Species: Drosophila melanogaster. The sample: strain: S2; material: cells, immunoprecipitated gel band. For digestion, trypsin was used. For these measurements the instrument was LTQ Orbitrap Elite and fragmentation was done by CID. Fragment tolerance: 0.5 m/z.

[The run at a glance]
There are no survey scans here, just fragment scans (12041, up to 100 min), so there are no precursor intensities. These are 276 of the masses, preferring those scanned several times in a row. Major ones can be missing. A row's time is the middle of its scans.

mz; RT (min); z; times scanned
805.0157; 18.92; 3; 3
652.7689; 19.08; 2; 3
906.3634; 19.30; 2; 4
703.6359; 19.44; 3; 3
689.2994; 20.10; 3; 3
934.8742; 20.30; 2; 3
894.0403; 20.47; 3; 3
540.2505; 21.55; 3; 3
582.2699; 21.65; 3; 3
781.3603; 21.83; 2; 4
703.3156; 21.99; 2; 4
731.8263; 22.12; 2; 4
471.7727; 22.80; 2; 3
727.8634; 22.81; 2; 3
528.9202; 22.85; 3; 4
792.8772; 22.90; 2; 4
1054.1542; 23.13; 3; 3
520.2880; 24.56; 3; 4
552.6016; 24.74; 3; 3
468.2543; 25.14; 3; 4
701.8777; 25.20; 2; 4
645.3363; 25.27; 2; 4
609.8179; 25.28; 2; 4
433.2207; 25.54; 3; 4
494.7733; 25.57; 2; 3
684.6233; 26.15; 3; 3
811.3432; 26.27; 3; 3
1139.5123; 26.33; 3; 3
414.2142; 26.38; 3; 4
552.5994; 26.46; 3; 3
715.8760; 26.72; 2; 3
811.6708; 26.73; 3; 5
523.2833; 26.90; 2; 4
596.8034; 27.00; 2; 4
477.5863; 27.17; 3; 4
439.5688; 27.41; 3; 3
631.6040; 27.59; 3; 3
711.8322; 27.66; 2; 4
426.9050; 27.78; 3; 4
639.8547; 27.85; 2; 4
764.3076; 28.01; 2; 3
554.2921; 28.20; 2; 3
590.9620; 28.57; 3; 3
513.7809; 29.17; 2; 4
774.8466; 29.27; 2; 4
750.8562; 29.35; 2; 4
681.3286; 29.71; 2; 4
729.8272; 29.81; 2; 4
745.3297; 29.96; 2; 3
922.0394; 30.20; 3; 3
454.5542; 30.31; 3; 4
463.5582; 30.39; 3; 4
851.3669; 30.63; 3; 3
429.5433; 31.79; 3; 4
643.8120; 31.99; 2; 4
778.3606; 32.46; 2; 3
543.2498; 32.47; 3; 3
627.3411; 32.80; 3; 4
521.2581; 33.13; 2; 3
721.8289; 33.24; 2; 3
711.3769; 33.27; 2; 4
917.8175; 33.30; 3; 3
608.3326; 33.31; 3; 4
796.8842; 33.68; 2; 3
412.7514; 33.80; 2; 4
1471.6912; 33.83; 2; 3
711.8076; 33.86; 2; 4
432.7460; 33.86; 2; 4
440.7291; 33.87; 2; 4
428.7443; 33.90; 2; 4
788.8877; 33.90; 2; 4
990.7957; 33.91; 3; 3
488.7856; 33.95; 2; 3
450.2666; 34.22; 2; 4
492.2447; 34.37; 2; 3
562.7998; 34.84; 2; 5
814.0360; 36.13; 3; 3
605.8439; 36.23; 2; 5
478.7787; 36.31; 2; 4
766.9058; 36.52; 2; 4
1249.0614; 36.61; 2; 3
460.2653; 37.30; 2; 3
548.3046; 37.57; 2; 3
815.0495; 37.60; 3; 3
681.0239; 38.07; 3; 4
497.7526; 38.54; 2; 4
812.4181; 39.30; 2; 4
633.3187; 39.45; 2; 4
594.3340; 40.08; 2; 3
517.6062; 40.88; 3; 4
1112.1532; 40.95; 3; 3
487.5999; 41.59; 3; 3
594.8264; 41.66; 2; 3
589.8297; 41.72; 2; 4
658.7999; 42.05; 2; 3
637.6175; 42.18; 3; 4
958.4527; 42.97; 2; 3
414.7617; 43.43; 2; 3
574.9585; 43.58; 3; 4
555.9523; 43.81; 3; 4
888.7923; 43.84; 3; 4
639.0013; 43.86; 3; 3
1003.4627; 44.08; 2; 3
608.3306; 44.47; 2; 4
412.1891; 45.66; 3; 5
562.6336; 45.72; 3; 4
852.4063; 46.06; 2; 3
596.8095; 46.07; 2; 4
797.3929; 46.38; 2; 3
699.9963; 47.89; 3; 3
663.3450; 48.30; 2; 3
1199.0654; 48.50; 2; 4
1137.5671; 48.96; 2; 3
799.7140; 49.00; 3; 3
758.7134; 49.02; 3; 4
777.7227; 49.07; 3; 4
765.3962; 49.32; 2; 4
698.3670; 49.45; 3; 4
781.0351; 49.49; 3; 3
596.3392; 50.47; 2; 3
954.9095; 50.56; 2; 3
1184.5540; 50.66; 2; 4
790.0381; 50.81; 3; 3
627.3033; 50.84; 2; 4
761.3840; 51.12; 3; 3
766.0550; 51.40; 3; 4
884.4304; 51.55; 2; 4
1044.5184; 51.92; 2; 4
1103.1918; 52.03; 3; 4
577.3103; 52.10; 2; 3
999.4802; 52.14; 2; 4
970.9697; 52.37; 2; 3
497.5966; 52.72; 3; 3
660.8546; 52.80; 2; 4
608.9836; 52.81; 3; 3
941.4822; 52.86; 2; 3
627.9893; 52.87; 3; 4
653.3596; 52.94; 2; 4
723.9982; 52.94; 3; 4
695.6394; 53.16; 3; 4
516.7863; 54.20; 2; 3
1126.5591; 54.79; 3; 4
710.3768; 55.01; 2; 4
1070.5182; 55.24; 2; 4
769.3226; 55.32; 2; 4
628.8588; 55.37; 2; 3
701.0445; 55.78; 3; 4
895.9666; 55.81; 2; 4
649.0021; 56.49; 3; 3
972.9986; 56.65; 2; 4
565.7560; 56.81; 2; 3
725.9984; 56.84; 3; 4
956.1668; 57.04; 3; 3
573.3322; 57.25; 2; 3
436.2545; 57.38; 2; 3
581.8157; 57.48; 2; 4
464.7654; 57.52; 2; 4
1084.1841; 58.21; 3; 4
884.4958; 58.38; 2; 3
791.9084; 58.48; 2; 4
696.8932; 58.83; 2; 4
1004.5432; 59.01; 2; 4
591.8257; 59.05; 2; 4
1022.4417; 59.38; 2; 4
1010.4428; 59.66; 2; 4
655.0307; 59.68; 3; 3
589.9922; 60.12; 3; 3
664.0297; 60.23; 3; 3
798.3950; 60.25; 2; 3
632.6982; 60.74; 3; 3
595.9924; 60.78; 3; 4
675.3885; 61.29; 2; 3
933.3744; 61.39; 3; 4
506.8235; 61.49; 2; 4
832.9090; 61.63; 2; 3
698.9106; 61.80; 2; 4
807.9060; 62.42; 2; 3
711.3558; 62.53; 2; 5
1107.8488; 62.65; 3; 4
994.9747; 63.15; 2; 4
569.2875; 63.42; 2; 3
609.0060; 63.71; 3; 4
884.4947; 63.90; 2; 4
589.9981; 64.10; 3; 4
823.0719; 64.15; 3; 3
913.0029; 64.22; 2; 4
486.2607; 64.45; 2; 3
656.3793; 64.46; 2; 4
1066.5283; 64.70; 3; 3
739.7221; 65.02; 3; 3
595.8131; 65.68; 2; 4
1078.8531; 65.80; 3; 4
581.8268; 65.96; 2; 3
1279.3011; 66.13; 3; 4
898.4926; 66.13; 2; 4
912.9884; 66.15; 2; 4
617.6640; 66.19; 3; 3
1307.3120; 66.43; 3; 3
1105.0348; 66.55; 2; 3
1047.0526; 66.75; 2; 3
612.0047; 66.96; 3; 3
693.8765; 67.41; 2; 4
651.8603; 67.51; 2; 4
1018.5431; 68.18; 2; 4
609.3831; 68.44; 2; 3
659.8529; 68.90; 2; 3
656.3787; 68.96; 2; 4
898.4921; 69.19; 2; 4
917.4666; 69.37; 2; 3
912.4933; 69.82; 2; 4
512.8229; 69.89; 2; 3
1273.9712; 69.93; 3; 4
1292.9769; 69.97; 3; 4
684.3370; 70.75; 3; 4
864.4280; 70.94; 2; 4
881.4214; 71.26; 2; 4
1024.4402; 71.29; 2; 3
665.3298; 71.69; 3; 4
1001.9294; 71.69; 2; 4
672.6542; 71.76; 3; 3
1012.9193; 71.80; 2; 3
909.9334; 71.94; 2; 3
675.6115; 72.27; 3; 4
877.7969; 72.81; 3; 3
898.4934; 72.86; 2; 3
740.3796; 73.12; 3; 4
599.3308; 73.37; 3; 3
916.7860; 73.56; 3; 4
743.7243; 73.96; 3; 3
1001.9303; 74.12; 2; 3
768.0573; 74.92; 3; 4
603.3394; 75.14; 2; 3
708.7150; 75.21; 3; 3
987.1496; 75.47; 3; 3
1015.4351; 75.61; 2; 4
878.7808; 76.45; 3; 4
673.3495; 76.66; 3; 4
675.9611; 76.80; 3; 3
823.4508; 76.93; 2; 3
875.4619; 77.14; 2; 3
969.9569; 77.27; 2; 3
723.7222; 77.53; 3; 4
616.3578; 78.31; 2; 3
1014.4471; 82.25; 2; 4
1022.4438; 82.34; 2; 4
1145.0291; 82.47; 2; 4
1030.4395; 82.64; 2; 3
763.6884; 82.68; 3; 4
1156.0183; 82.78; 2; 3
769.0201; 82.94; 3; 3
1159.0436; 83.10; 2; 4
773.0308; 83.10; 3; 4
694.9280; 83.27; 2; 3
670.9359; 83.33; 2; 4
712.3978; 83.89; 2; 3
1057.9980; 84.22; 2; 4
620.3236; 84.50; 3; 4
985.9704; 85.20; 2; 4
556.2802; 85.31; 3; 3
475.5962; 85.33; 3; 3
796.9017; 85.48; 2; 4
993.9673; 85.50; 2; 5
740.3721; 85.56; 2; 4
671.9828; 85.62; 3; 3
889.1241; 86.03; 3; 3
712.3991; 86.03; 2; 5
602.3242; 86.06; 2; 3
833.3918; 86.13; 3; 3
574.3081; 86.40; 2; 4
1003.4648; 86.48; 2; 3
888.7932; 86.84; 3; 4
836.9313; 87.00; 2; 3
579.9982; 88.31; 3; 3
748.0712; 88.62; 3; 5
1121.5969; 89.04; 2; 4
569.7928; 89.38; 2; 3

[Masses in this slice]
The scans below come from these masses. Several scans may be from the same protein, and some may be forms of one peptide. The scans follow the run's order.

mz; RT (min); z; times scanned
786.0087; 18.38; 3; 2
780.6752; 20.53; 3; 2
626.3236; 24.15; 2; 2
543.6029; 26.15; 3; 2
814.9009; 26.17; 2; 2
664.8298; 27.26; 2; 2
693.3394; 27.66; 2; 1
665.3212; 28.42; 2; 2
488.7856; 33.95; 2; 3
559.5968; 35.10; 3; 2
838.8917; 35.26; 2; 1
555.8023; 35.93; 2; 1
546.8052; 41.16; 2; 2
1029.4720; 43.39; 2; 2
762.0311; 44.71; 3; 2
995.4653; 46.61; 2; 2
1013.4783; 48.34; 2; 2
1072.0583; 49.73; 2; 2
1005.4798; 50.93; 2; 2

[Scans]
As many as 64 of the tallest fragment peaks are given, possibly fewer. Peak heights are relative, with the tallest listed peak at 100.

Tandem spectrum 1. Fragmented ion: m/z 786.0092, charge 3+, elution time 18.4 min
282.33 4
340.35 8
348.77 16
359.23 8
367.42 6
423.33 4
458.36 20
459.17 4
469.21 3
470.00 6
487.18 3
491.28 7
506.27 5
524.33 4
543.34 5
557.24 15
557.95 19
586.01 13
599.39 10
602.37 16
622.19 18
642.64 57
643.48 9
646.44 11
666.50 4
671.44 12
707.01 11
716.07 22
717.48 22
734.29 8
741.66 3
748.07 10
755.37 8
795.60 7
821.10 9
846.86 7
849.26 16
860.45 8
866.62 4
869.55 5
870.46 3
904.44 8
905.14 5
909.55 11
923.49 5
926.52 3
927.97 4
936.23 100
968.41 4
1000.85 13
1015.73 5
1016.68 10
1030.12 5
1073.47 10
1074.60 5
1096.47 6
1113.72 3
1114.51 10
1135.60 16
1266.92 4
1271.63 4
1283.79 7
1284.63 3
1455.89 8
Peptide call: GNKGEPGQTGM(ox)P(ox)GPP(ox)GEDGSPGER
P(correct): 0.20
Next best: GNKGEP(ox)GQTGMP(ox)GPP(ox)GEDGSPGER 0.15
Localization is not certain.
Peak identities for the first candidate:
936.23: y19++
642.64: y13++
717.48: y7+
716.07: y14++
458.36: y4+
602.37: y6+
557.24: y11++
1000.85: y20++
586.01: y12++
909.55: b10-NH3+
707.01: y14-H2O++
1073.47: b11+
1016.68: y10+
340.35: b4-NH3+
359.23: y7++
1283.79: y13+
1096.47: y11-NH3+
869.55: b9+
1074.60: b11+ isotope
282.33: b3-H2O+
459.17: y4+ isotope
1284.63: y13+ isotope
870.46: b9+ isotope
926.52: b10+
1113.72: y11+

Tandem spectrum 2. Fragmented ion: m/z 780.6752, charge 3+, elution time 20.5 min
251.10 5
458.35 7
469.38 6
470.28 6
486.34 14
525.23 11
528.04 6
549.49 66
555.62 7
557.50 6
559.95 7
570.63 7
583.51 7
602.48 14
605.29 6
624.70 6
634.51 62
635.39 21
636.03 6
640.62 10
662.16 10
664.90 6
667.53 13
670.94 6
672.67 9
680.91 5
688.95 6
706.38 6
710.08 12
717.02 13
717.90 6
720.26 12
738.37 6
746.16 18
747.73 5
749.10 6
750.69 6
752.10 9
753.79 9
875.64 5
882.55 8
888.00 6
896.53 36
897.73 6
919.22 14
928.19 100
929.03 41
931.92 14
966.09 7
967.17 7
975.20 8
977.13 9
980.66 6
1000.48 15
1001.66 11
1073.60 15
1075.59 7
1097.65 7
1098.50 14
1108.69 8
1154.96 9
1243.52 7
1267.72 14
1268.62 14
Peptide call: GNKGEP(ox)GQTGMP(ox)GPPGEDGSPGER
P(correct): 0.30
Next best: GNKGEPGQTGM(ox)P(ox)GPPGEDGSPGER 0.05
Localization is not certain.
Peak identities for the first candidate:
928.19: y19++
549.49: y11++
634.51: y13++
1073.60: b11+
1000.48: y10+
1268.62: y13+ isotope
1267.72: y13+
486.34: b5+
919.22: y19-H2O++
602.48: y6+
1001.66: y10+ isotope
662.16: b14-H2O++
458.35: y4+
1097.65: y11+
1243.52: b13+
670.94: b14++
469.38: b5-NH3+

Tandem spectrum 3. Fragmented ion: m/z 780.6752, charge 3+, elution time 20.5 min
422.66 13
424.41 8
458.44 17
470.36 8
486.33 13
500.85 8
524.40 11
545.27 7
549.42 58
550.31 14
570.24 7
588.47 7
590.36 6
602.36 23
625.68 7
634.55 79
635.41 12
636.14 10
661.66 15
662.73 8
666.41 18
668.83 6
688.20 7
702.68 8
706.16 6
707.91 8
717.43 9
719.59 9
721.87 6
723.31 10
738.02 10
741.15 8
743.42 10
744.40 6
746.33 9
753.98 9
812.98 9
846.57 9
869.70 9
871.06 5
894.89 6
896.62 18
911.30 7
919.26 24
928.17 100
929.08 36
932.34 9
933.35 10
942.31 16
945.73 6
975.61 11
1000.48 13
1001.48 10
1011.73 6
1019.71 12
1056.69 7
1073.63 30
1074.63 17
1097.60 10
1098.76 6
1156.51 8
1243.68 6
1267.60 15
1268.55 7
Peptide call: GNKGEP(ox)GQTGMP(ox)GPPGEDGSPGER
P(correct): 0.65
Next best: GNKGEPGQTGM(ox)P(ox)GPPGEDGSPGER 0.05
Localization is not certain.
Peak identities for the first candidate:
928.17: y19++
634.55: y13++
549.42: y11++
1073.63: b11+
602.36: y6+
1074.63: b11+ isotope
458.44: y4+
1267.60: y13+
486.33: b5+
1000.48: y10+
1097.60: y11+
717.43: y7+
846.57: y8+
719.59: b15++ or y15-H2O++
500.85: y10++
545.27: y5+
1268.55: y13+ isotope
1243.68: b13+
1098.76: y11+ isotope

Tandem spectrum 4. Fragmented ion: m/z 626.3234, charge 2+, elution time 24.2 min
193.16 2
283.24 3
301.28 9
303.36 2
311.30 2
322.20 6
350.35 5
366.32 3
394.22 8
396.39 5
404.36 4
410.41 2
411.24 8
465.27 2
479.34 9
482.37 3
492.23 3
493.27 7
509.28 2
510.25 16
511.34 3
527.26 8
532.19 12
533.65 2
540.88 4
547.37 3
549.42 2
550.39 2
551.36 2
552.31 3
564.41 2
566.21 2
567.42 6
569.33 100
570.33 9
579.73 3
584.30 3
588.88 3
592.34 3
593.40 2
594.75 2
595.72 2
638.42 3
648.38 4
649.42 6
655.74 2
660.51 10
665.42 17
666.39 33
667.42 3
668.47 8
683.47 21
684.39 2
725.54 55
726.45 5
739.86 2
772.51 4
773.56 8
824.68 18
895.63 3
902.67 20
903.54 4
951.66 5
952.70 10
Peptide call: GNQGAVGVPGNPGK
P(correct): 0.99
Peak identities:
569.33: y6+
725.54: y8+
666.39: b8-NH3+
683.47: b8+
824.68: y9+
665.42: b8-H2O+
510.25: b6-NH3+
952.70: y11+
570.33: y6+ isotope
301.28: y3+
527.26: b6+
668.47: y7+
411.24: b5-NH3+
567.42: b7-NH3+
726.45: y8+ isotope
951.66: b11+
895.63: y10+
552.31: y6-NH3+
667.42: b8-NH3+ isotope
511.34: b6-NH3+ isotope
584.30: b7+
684.39: b8+ isotope
551.36: y6-H2O+

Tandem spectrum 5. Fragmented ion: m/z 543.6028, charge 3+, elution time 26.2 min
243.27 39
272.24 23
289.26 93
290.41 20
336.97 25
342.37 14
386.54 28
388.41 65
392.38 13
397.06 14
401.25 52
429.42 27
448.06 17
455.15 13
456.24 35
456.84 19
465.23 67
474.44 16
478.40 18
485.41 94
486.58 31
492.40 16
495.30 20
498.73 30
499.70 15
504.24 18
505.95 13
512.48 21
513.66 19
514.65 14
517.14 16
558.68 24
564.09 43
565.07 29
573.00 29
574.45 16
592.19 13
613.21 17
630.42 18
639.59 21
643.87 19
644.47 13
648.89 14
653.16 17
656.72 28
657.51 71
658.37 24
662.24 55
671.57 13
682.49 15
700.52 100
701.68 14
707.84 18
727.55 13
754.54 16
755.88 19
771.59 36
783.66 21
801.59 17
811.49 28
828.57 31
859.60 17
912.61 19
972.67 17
Peptide call: GDKGATGLTGNDGPVGGR
P(correct): 0.99
Peak identities:
700.52: b8+
485.41: y5+
289.26: y3+
657.51: y7+
465.23: y10++
388.41: y4+
401.25: b9++
564.09: b13-H2O++
243.27: y5++
771.59: y8+
486.58: y5+ isotope
828.57: y9+
573.00: b13++
386.54: y8++
429.42: b5+
658.37: y7+ isotope
912.61: y10-NH3+
972.67: b11+
801.59: b9+
754.54: y8-NH3+
682.49: b8-H2O+
701.68: b8+ isotope
392.38: b9-H2O++

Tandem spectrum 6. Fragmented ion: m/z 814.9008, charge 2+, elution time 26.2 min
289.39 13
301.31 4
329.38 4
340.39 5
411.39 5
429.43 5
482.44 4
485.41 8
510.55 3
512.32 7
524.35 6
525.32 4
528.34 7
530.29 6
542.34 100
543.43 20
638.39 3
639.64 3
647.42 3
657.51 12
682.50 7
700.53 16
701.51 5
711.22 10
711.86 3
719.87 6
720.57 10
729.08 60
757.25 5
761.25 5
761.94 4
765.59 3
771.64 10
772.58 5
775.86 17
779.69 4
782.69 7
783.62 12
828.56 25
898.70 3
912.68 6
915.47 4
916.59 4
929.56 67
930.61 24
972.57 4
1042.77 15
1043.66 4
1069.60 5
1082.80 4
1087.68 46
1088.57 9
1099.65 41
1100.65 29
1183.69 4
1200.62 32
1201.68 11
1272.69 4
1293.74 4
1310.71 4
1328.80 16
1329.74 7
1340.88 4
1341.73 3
The same neutral mass as scan 5, at another charge and at about the same time. Shared peaks include scan 5's b5+, b8+, b11+, y3+, y5+, y7+, y8+ and y9+.
Peptide call: GDKGATGLTGNDGPVGGR
P(correct): 0.99
Peak identities:
542.34: y6+
929.56: y10+
729.08: y16++
1087.68: b12+
1099.65: y12+
1200.62: y13+
1100.65: y12+ isotope
828.56: y9+
930.61: y10+ isotope
543.43: y6+ isotope
700.53: b8+
1328.80: y15+
1042.77: y11+
289.39: y3+
657.51: y7+
783.62: b9-H2O+
1201.68: y13+ isotope
771.64: y8+
1088.57: b12+ isotope
485.41: y5+
1329.74: y15+ isotope
682.50: b8-H2O+
512.32: b6-H2O+
524.35: y6-H2O+
530.29: b6+
772.58: y8+ isotope
1069.60: b12-H2O+
411.39: b5-H2O+
701.51: b8+ isotope
340.39: b4-H2O+
429.43: b5+
1340.88: b15+
1183.69: y13-NH3+
1043.66: y11+ isotope
1310.71: y15-H2O+
972.57: b11+
301.31: b3+
1341.73: b15+ isotope

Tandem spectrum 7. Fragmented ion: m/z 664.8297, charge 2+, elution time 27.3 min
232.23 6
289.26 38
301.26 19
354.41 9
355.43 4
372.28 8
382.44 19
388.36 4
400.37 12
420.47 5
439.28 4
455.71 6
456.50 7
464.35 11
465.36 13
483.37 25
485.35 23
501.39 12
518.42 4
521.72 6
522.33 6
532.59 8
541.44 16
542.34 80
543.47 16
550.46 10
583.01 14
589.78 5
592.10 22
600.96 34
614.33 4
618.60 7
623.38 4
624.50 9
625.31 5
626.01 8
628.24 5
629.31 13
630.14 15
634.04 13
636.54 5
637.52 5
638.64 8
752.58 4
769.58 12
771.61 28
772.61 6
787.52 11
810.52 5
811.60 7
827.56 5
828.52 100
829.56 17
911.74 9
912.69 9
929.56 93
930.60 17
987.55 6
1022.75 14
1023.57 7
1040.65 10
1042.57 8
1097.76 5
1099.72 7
Relative to scan 5, this peptide measures about 300.14 Da lighter. Shared peaks include that scan's y3+, y4+, y5+, y8+, y9+ and y10++. Moved by the same mass: that scan's b8+ to 400.37 (b5+ here), b9+ to 501.39 (b6+ here).
Peptide call: GATGLTGNDGPVGGR
P(correct): 0.99
Peak identities:
828.52: y9+
929.56: y10+
542.34: y6+
289.26: y3+
600.96: y13++
771.61: y8+
483.37: b6-H2O+
485.35: y5+
592.10: y13-H2O++
382.44: b5-H2O+
829.56: y9+ isotope
930.60: y10+ isotope
543.47: y6+ isotope
465.36: y10++
501.39: b6+
400.37: b5+
787.52: b9+
1040.65: b12+
550.46: y12++
1042.57: y11+
372.28: a5+
1099.72: y12+
772.61: y8+ isotope
232.23: y2+
636.54: y14++
827.56: b10-NH3+
1097.76: b13+
810.52: y9-H2O+
388.36: y4+

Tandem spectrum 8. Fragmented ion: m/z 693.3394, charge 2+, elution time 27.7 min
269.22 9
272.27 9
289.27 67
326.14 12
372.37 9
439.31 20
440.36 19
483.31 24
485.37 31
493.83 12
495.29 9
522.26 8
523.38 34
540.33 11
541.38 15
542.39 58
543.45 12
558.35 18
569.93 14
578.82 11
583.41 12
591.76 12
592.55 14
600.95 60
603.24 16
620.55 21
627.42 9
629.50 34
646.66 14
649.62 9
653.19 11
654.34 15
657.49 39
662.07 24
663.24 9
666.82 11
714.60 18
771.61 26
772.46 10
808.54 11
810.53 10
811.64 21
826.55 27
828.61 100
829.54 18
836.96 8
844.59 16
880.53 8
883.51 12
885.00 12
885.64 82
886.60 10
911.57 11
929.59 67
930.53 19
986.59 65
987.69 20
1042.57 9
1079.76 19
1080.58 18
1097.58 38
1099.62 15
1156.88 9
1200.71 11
Peptide call: (cam)-GATGLTGNDGPVGGR
P(correct): 0.50
Peak identities:
828.61: y9+
289.27: y3+
929.59: y10+
600.95: y13++
542.39: y6+
657.49: y7+
1097.58: b12+
485.37: y5+
826.55: b9-H2O+
771.61: y8+
439.31: b5-H2O+
930.53: y10+ isotope
558.35: b6+
829.54: y9+ isotope
844.59: b9+
1099.62: y12+
883.51: b10-H2O+
543.45: y6+ isotope
911.57: y10-H2O+
1200.71: y13+
540.33: b6-H2O+
810.53: y9-H2O+
772.46: y8+ isotope
1042.57: y11+
272.27: y3-NH3+
269.22: b3-H2O+

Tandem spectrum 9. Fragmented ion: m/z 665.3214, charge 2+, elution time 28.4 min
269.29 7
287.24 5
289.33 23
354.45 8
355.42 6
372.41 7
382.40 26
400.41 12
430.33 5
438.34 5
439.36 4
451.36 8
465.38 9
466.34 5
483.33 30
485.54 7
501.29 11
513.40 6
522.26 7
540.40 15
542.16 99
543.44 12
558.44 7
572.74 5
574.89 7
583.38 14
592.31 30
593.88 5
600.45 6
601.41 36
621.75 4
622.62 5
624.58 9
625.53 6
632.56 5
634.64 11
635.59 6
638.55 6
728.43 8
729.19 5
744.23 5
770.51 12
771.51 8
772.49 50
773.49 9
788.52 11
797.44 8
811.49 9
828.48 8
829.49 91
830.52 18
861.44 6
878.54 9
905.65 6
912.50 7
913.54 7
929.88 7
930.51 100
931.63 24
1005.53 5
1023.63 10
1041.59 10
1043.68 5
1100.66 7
Compared with scan 7, this peptide measures about 0.98 Da heavier. Shared peaks include scan 7's b5+, b6+, y3+, y5+, y6+ and y13++.
Peptide call: GATGLTGN(deam)DGPVGGR
P(correct): 0.95
Peak identities:
930.51: y10+
542.16: y6+
829.49: y9+
772.49: y8+
601.41: y13++
483.33: b6-H2O+
382.40: b5-H2O+
931.63: y10+ isotope
289.33: y3+
830.52: y9+ isotope
540.40: b7-H2O+
770.51: b9-H2O+
400.41: b5+
501.29: b6+
788.52: b9+
1023.63: b12-H2O+
1041.59: b12+
811.49: y9-H2O+
773.49: y8+ isotope
828.48: b10-NH3+
1100.66: y12+
912.50: y10-H2O+
372.41: a5+
269.29: b4-H2O+
485.54: y5+
558.44: b7+
287.24: b4+
1043.68: y11+

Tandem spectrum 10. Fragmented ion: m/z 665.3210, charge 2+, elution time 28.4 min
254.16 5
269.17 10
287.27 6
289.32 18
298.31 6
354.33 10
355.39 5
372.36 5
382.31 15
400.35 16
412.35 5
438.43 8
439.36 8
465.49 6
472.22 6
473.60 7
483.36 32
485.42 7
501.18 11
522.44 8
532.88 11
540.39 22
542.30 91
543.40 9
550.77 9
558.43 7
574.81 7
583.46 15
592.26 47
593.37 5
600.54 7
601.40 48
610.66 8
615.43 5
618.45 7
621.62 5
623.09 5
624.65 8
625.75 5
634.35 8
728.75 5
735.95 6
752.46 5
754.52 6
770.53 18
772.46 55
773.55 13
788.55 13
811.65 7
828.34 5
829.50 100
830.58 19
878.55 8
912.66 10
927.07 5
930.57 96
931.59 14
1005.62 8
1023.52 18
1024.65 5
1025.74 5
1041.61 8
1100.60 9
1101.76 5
The same precursor as scan 9 and at about the same time. Shared peaks include scan 9's y3+, y5+, y6+, y8+, y9+, y10+, y12+ and y13++.
Peptide call: GATGLTGN(deam)DGPVGGR
P(correct): 0.95
Peak identities:
829.50: y9+
930.57: y10+
542.30: y6+
772.46: y8+
601.40: y13++
483.36: b6-H2O+
540.39: b7-H2O+
830.58: y9+ isotope
289.32: y3+
1023.52: b12-H2O+
770.53: b9-H2O+
400.35: b5+
382.31: b5-H2O+
931.59: y10+ isotope
773.55: y8+ isotope
788.55: b9+
269.17: b4-H2O+
543.40: y6+ isotope
1100.60: y12+
1041.61: b12+
522.44: y11++
485.42: y5+
558.43: b7+
287.27: b4+
754.52: y8-H2O+
372.36: a5+
1101.76: y12+ isotope

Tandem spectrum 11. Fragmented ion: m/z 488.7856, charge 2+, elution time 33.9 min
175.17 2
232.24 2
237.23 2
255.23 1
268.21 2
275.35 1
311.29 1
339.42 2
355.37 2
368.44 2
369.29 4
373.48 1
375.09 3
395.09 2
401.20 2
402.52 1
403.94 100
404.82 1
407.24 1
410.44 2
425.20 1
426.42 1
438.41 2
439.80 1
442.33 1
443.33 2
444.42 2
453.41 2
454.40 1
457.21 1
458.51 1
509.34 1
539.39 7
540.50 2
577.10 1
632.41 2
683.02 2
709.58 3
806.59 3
Peptide call: GLPGLAVHGR
P(correct): 0.99
Peak identities:
403.94: y8++
539.39: y5+
369.29: y3+
806.59: y8+
709.58: y7+
540.50: y5+ isotope
438.41: b5+
410.44: a5+
232.24: y2+
268.21: b3+

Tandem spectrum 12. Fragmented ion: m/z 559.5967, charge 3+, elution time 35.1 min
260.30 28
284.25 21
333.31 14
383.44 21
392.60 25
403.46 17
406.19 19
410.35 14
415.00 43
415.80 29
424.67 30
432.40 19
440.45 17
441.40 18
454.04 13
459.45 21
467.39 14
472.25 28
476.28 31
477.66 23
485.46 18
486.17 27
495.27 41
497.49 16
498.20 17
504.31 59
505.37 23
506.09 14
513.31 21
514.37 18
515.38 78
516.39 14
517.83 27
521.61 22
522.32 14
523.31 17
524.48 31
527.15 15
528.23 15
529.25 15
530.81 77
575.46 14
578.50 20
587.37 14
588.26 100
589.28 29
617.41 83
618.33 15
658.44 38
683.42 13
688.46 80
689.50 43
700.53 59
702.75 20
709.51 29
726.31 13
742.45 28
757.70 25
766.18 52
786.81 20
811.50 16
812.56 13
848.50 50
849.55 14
Peptide call: SGEKGEPGSC(cam)ALDEIK
P(correct): 0.99
Peak identities:
588.26: b6+
617.41: y5+
688.46: y6+
530.81: b11++
504.31: y4+
700.53: b14-H2O++
766.18: b15++
848.50: y7+
689.50: y6+ isotope
495.27: b10++
709.51: b14++
589.28: b6+ isotope
260.30: y2+
742.45: b8+
505.37: y4+ isotope
618.33: y5+ isotope
587.37: b12++
849.55: y7+ isotope

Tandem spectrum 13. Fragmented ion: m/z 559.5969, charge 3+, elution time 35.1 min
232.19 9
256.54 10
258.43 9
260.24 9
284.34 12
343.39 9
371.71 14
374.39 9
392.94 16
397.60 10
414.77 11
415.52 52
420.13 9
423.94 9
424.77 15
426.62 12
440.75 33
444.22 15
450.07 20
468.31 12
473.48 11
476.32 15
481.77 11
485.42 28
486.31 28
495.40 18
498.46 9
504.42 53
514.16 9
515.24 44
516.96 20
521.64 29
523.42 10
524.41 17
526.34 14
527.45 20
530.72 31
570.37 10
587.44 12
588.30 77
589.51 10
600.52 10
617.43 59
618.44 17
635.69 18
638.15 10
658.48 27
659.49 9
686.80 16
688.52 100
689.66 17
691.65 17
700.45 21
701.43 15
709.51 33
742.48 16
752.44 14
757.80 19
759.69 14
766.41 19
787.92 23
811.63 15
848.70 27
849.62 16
Same precursor as scan 12 and at about the same time. Shared peaks include that scan's b8+, b10++, b12++, b14++, y2+, y4+, y5+ and y6+.
Peptide call: SGEKGEPGSC(cam)ALDEIK
P(correct): 0.99
Peak identities:
688.52: y6+
588.30: b6+
617.43: y5+
504.42: y4+
415.52: b9++
709.51: b14++
530.72: b11++ or y15+++
495.40: b10++
618.44: y5+ isotope
689.66: y6+ isotope
742.48: b8+
371.71: b8++
468.31: y8++
587.44: b12++
570.37: b6-H2O+
343.39: b7++
260.24: y2+

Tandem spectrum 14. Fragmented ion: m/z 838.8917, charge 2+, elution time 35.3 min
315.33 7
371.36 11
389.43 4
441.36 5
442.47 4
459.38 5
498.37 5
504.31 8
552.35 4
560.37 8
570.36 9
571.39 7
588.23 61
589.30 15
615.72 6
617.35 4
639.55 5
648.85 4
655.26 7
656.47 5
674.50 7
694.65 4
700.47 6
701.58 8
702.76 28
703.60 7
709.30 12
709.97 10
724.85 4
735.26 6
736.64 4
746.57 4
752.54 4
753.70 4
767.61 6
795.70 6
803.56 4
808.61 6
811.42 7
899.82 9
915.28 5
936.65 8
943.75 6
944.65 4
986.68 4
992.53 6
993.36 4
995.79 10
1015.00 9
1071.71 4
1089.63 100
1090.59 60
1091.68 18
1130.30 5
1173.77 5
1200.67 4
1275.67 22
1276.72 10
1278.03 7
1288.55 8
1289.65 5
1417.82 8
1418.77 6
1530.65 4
Same neutral mass as scan 13, at another charge and at about the same time. The peaks in common include scan 13's b6+, b14++, y4+ and y5+.
Peptide call: SGEKGEPGSC(cam)ALDEIK
P(correct): 0.99
Peak identities:
1089.63: y10+
588.23: b6+
1090.59: y10+ isotope
702.76: y13++
1275.67: y12+
589.30: b6+ isotope
709.30: b14++
371.36: y3-H2O+
1276.72: y12+ isotope
570.36: b6-H2O+
1288.55: b13+
1417.82: b14+
504.31: y4+
560.37: a6+
811.42: b9-H2O+
992.53: y9+
1418.77: b14+ isotope
1289.65: b13+ isotope
441.36: b5-H2O+
1173.77: b12+
993.36: y9+ isotope
1071.71: y10-H2O+
1530.65: b15+
1200.67: y11-H2O+
617.35: y5+
389.43: y3+

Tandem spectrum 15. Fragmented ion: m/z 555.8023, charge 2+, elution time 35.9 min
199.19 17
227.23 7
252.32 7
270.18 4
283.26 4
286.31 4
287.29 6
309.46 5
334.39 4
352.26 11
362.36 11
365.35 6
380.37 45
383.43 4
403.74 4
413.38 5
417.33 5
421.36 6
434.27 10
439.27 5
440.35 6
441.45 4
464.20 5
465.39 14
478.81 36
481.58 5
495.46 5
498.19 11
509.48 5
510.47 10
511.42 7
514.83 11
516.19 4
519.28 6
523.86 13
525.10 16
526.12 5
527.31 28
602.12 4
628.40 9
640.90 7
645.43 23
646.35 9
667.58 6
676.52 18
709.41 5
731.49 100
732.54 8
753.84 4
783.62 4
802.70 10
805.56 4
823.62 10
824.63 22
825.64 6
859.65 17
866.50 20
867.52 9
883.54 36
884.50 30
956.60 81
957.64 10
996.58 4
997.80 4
Peptide call: GPPGAPGLM(ox)GIK
P(correct): 0.99
Peak identities:
731.49: y7+
956.60: y10+
380.37: b5+
478.81: y10++
527.31: y11++
859.65: y9+
362.36: b5-H2O+
352.26: a5+
802.70: y8+
957.64: y10+ isotope
732.54: y7+ isotope
252.32: b3+

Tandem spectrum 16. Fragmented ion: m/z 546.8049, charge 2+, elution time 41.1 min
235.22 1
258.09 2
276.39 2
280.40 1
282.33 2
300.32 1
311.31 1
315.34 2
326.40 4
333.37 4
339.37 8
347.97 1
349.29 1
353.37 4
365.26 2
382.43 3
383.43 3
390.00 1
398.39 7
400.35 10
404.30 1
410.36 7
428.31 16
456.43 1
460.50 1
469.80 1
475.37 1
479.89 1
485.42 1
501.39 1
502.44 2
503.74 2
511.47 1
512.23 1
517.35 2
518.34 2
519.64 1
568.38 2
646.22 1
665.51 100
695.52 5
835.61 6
Peptide call: GAEGLPGIPGPK
P(correct): 0.99
Peak identities:
665.51: y7+
428.31: b5+
400.35: a5+
398.39: y4+
410.36: b5-H2O+
835.61: y9+
695.52: b8+
333.37: y7++
568.38: y6+
258.09: b3+
315.34: b4+

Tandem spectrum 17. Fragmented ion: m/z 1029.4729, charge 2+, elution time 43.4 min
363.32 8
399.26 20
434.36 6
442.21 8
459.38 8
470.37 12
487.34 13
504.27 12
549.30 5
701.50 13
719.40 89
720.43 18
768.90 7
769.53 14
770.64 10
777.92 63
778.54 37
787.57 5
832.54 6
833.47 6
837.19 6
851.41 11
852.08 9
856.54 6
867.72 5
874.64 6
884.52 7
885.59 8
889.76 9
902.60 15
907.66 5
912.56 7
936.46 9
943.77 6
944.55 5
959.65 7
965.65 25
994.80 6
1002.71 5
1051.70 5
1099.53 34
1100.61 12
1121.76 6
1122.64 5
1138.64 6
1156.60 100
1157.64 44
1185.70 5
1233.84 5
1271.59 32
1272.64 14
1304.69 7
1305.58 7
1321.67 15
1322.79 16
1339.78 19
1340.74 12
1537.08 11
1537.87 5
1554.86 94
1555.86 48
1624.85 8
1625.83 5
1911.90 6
Peptide call: GNQGFP(ox)GLDGPP(ox)GLP(ox)GDASEK
P(correct): 0.70
Peak identities:
1156.60: y12+
1554.86: y16+
719.40: y7+
777.92: y16++
1555.86: y16+ isotope
1157.64: y12+ isotope
1099.53: y11+
1271.59: y13+
1339.78: b14+
720.43: y7+ isotope
1322.79: b14-NH3+
1321.67: b14-H2O+
902.60: b9+
1272.64: y13+ isotope
487.34: b5-NH3+
1100.61: y11+ isotope
1340.74: b14+ isotope
504.27: b5+
851.41: y17++
1624.85: b17+
363.32: y3+
959.65: b10+
884.52: b9-H2O+
768.90: y16-H2O++
1911.90: b20+
832.54: y8+
434.36: y4+
1138.64: y12-H2O+
787.57: b8+
549.30: y5+
1625.83: b17+ isotope

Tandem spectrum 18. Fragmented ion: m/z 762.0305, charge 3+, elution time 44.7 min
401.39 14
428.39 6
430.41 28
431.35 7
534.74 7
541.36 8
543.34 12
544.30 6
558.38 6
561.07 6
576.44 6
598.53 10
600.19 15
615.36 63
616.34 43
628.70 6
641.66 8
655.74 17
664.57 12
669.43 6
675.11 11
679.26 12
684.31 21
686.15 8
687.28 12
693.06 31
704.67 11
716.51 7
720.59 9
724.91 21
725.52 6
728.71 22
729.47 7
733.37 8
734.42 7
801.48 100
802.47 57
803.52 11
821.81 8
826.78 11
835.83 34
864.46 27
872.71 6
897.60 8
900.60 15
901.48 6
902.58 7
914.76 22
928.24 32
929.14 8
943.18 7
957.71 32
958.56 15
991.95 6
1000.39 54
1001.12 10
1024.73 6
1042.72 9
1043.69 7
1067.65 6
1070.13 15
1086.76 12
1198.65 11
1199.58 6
Peptide call: DGIN(deam)GEKGEQGLQGVWGQPGEK
P(correct): 0.65
Next best: DGINGEKGEQGLQ(deam)GVWGQPGEK 0.15; DGINGEKGEQ(deam)GLQGVWGQPGEK 0.10
Localization is not certain.
Peak identities for the first candidate:
801.48: y7+
615.36: y6+
802.47: y7+ isotope
1000.39: y19++
835.83: b16++
928.24: b18++
957.71: y9+
430.41: y4+
655.74: b13-H2O++
600.19: y11++
900.60: y8+
958.56: y9+ isotope
401.39: b4+
1086.76: b11+
664.57: b13++
1198.65: y11+
826.78: b16-H2O++
598.53: y6-NH3+
541.36: y5-NH3+
431.35: y4+ isotope
1067.65: y10-H2O+
628.70: y12++
558.38: y5+

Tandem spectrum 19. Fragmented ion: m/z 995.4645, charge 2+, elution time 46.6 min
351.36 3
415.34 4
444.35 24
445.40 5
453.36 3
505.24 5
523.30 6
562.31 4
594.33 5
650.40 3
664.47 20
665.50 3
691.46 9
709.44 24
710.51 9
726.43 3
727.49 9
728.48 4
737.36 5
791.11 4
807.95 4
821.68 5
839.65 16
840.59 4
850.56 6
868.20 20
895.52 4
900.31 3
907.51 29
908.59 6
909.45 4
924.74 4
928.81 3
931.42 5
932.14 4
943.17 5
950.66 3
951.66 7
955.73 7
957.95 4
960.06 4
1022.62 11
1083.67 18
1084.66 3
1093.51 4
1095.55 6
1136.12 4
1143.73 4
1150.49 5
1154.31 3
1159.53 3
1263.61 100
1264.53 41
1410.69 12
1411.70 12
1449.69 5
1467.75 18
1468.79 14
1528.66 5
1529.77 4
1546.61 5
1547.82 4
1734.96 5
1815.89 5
Peptide call: GPTGPIGFP(ox)GADGSVGYPGDR
P(correct): 0.90
Peak identities:
1263.61: y13+
1264.53: y13+ isotope
907.51: y9+
709.44: b8-H2O+
444.35: y4+
664.47: y6+
868.20: y18++
1467.75: y15+
1083.67: b12+
839.65: y17++
1468.79: y15+ isotope
1410.69: y14+
1411.70: y14+ isotope
1022.62: y10+
727.49: b8+
710.51: b8-H2O+ isotope
908.59: y9+ isotope
850.56: y8+
523.30: b6+
1734.96: y18+
1449.69: y15-H2O+
505.24: b6-H2O+
1815.89: b20+
1528.66: b17-H2O+
1150.49: y12+
445.40: y4+ isotope
562.31: b7-H2O+
791.11: y16++
1093.51: y11+
1529.77: b17-H2O+ isotope
728.48: b8+ isotope
1084.66: b12+ isotope
665.50: y6+ isotope
950.66: b11-H2O+

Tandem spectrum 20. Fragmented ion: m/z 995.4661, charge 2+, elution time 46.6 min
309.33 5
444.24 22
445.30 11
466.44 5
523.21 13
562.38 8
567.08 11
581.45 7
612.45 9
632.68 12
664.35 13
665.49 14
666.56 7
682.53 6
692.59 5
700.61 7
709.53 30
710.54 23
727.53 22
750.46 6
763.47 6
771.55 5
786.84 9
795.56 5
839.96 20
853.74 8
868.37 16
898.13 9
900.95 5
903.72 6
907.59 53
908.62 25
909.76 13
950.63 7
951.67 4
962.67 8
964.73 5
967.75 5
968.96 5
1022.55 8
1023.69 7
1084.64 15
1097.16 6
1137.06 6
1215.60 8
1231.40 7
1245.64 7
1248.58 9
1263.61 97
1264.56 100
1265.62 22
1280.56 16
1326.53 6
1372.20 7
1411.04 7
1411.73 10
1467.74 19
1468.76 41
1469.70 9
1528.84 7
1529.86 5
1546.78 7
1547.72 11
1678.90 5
Same precursor as scan 19 and at about the same time. Shared peaks include scan 19's b8+, y4+, y6+, y9+, y10+, y13+, y15+ and y18++.
Peptide call: GPTGPIGFP(ox)GADGSVGYPGDR
P(correct): 0.85
Peak identities:
1263.61: y13+
907.59: y9+
709.53: b8-H2O+
908.62: y9+ isotope
727.53: b8+
444.24: y4+
1467.74: y15+
868.37: y18++
664.35: y6+
523.21: b6+
632.68: y13++
567.08: y12-H2O++
1022.55: y10+
562.38: b7-H2O+
1245.64: y13-H2O+
1528.84: b17-H2O+
950.63: b11-H2O+
1023.69: y10+ isotope
1546.78: b17+
763.47: y7+
1326.53: b15+
1529.86: b17-H2O+ isotope
951.67: b11-H2O+ isotope

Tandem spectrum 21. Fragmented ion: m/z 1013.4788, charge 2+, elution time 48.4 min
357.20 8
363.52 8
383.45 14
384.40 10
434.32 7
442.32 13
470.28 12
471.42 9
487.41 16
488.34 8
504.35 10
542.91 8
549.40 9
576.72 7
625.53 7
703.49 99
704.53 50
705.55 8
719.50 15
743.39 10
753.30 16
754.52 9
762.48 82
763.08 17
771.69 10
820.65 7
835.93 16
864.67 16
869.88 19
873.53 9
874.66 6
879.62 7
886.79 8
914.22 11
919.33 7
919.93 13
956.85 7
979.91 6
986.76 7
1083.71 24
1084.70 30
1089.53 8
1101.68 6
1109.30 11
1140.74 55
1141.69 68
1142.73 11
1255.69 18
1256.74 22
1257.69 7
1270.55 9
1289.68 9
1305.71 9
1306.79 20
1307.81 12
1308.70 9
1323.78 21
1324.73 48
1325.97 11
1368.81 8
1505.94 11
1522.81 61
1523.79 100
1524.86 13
Peptide call: GNQGFPGLDGPP(ox)GLPGDASEK
P(correct): 0.85
Peak identities:
703.49: y7+
1522.81: y16+
1140.74: y12+
704.53: y7+ isotope
1083.71: y11+
1323.78: b14+
1306.79: b14-NH3+
1255.69: y13+
487.41: b5-NH3+
1307.81: b14-NH3+ isotope
1505.94: y16-NH3+
504.35: b5+
873.53: y9+
549.40: y5+
1305.71: b14-H2O+
357.20: b4+
1368.81: y14+
434.32: y4+
986.76: y10+
874.66: y9+ isotope

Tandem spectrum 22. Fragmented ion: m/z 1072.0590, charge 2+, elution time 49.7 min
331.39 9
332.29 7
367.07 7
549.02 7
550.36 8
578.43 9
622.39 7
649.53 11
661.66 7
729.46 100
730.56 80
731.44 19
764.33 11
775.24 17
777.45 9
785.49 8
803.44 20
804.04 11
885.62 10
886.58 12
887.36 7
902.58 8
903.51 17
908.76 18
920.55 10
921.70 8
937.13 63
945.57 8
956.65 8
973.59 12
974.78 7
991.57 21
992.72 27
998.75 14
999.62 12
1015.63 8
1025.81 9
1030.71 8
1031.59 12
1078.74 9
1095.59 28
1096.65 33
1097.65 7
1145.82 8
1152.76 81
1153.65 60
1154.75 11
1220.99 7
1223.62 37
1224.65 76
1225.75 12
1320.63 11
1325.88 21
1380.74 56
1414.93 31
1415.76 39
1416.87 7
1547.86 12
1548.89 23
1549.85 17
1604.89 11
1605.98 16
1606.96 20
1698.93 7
Peptide call: GDVGPIGPAGVAGPP(ox)GVP(ox)GIDGVR
P(correct): 0.40
Peak identities:
729.46: y7+
1152.76: y12+
1153.65: y12+ isotope
1223.62: y13+
1414.93: b17+
1095.59: y11+
991.57: b12+
803.44: b10-H2O+
998.75: y10+
1547.86: y17+
973.59: b12-H2O+
1604.89: y18+
764.33: b9+
920.55: b11+
885.62: y9+
331.39: y3+
1078.74: y11-NH3+
578.43: b7-H2O+
1145.82: b14+
1030.71: b13-H2O+
902.58: b11-H2O+
974.78: b12-H2O+ isotope

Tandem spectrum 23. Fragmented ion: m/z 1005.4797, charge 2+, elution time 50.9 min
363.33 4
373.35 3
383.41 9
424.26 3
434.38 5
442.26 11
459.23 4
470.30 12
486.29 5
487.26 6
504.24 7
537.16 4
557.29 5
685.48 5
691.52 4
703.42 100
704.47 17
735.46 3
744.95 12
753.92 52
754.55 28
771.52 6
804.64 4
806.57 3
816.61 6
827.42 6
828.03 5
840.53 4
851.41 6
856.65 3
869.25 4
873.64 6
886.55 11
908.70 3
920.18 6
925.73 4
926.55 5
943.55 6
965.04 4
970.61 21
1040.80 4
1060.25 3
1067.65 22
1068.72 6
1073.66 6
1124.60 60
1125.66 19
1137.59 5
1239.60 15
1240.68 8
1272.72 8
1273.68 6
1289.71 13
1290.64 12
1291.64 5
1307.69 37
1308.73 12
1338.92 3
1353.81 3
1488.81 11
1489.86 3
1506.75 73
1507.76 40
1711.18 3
Relative to scan 21, this peptide measures about 16.00 Da lighter. Recurring here: scan 21's b5+, y4+ and y7+. Moved by the same mass: that scan's b14+ to 1307.69, y10+ to 970.61, y11+ to 1067.65, y12+ to 1124.60, y13+ to 1239.60.
Peptide call: GNQGFPGLDGPPGLPGDASEK
P(correct): 0.99
Peak identities:
703.42: y7+
1506.75: y16+
1124.60: y12+
753.92: y16++
1507.76: y16+ isotope
1307.69: b14+
1067.65: y11+
970.61: y10+
1125.66: y12+ isotope
704.47: y7+ isotope
1239.60: y13+
1289.71: b14-H2O+
744.95: y16-H2O++
1308.73: b14+ isotope
886.55: b9+
1488.81: y16-H2O+
1240.68: y13+ isotope
504.24: b5+
1068.72: y11+ isotope
487.26: b5-NH3+
827.42: y17++
771.52: b8+
920.18: y19++
943.55: b10+
816.61: y8+
926.55: b10-NH3+
486.29: b5-H2O+
434.38: y4+
1137.59: b12+
363.33: y3+

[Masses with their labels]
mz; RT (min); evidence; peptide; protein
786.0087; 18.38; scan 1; GNKGEPGQTGM(ox)P(ox)GPP(ox)GEDGSPGER (only a guess); Col4a1, if the peptide is right
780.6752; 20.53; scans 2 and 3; GNKGEP(ox)GQTGMP(ox)GPPGEDGSPGER (uncertain); Col4a1, if the peptide is right
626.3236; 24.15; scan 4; GNQGAVGVPGNPGK; Col4a1
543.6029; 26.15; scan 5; GDKGATGLTGNDGPVGGR; Col4a1
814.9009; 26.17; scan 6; GDKGATGLTGNDGPVGGR; Col4a1
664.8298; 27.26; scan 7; GATGLTGNDGPVGGR; Col4a1
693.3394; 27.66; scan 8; (cam)-GATGLTGNDGPVGGR (only a guess); Col4a1, if the peptide is right
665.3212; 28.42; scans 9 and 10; GATGLTGN(deam)DGPVGGR; Col4a1
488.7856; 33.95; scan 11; GLPGLAVHGR; Col4a1
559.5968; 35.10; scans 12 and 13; SGEKGEPGSC(cam)ALDEIK; Col4a1
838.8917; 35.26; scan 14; SGEKGEPGSC(cam)ALDEIK; Col4a1
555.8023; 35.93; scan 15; GPPGAPGLM(ox)GIK; Col4a1
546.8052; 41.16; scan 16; GAEGLPGIPGPK; Col4a1
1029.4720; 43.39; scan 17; GNQGFP(ox)GLDGPP(ox)GLP(ox)GDASEK (uncertain); Col4a1, if the peptide is right
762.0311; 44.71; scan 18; DGIN(deam)GEKGEQGLQGVWGQPGEK (site uncertain); Col4a1
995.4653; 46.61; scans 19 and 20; GPTGPIGFP(ox)GADGSVGYPGDR; Col4a1
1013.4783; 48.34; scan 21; GNQGFPGLDGPP(ox)GLPGDASEK; Col4a1
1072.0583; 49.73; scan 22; GDVGPIGPAGVAGPP(ox)GVP(ox)GIDGVR (only a guess); Col4a1, if the peptide is right
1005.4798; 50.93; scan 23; GNQGFPGLDGPPGLPGDASEK; Col4a1

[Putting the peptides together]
- Scans 4, 5, 6, 7, 9, 10, 11, 12, 13, 14, 15, 16, 18, 19, 20, 21 and 23: 10 peptides of Collagen alpha-1(IV) chain (Col4a1, P08120). These scans cover residues 672-683, 742-757, 816-829, 872-892, 992-1021, 1043-1063, 1091-1100 and 1119-1140 of its 1779 residues. Scans 1, 2, 3, 8, 17 and 22 may belong here too.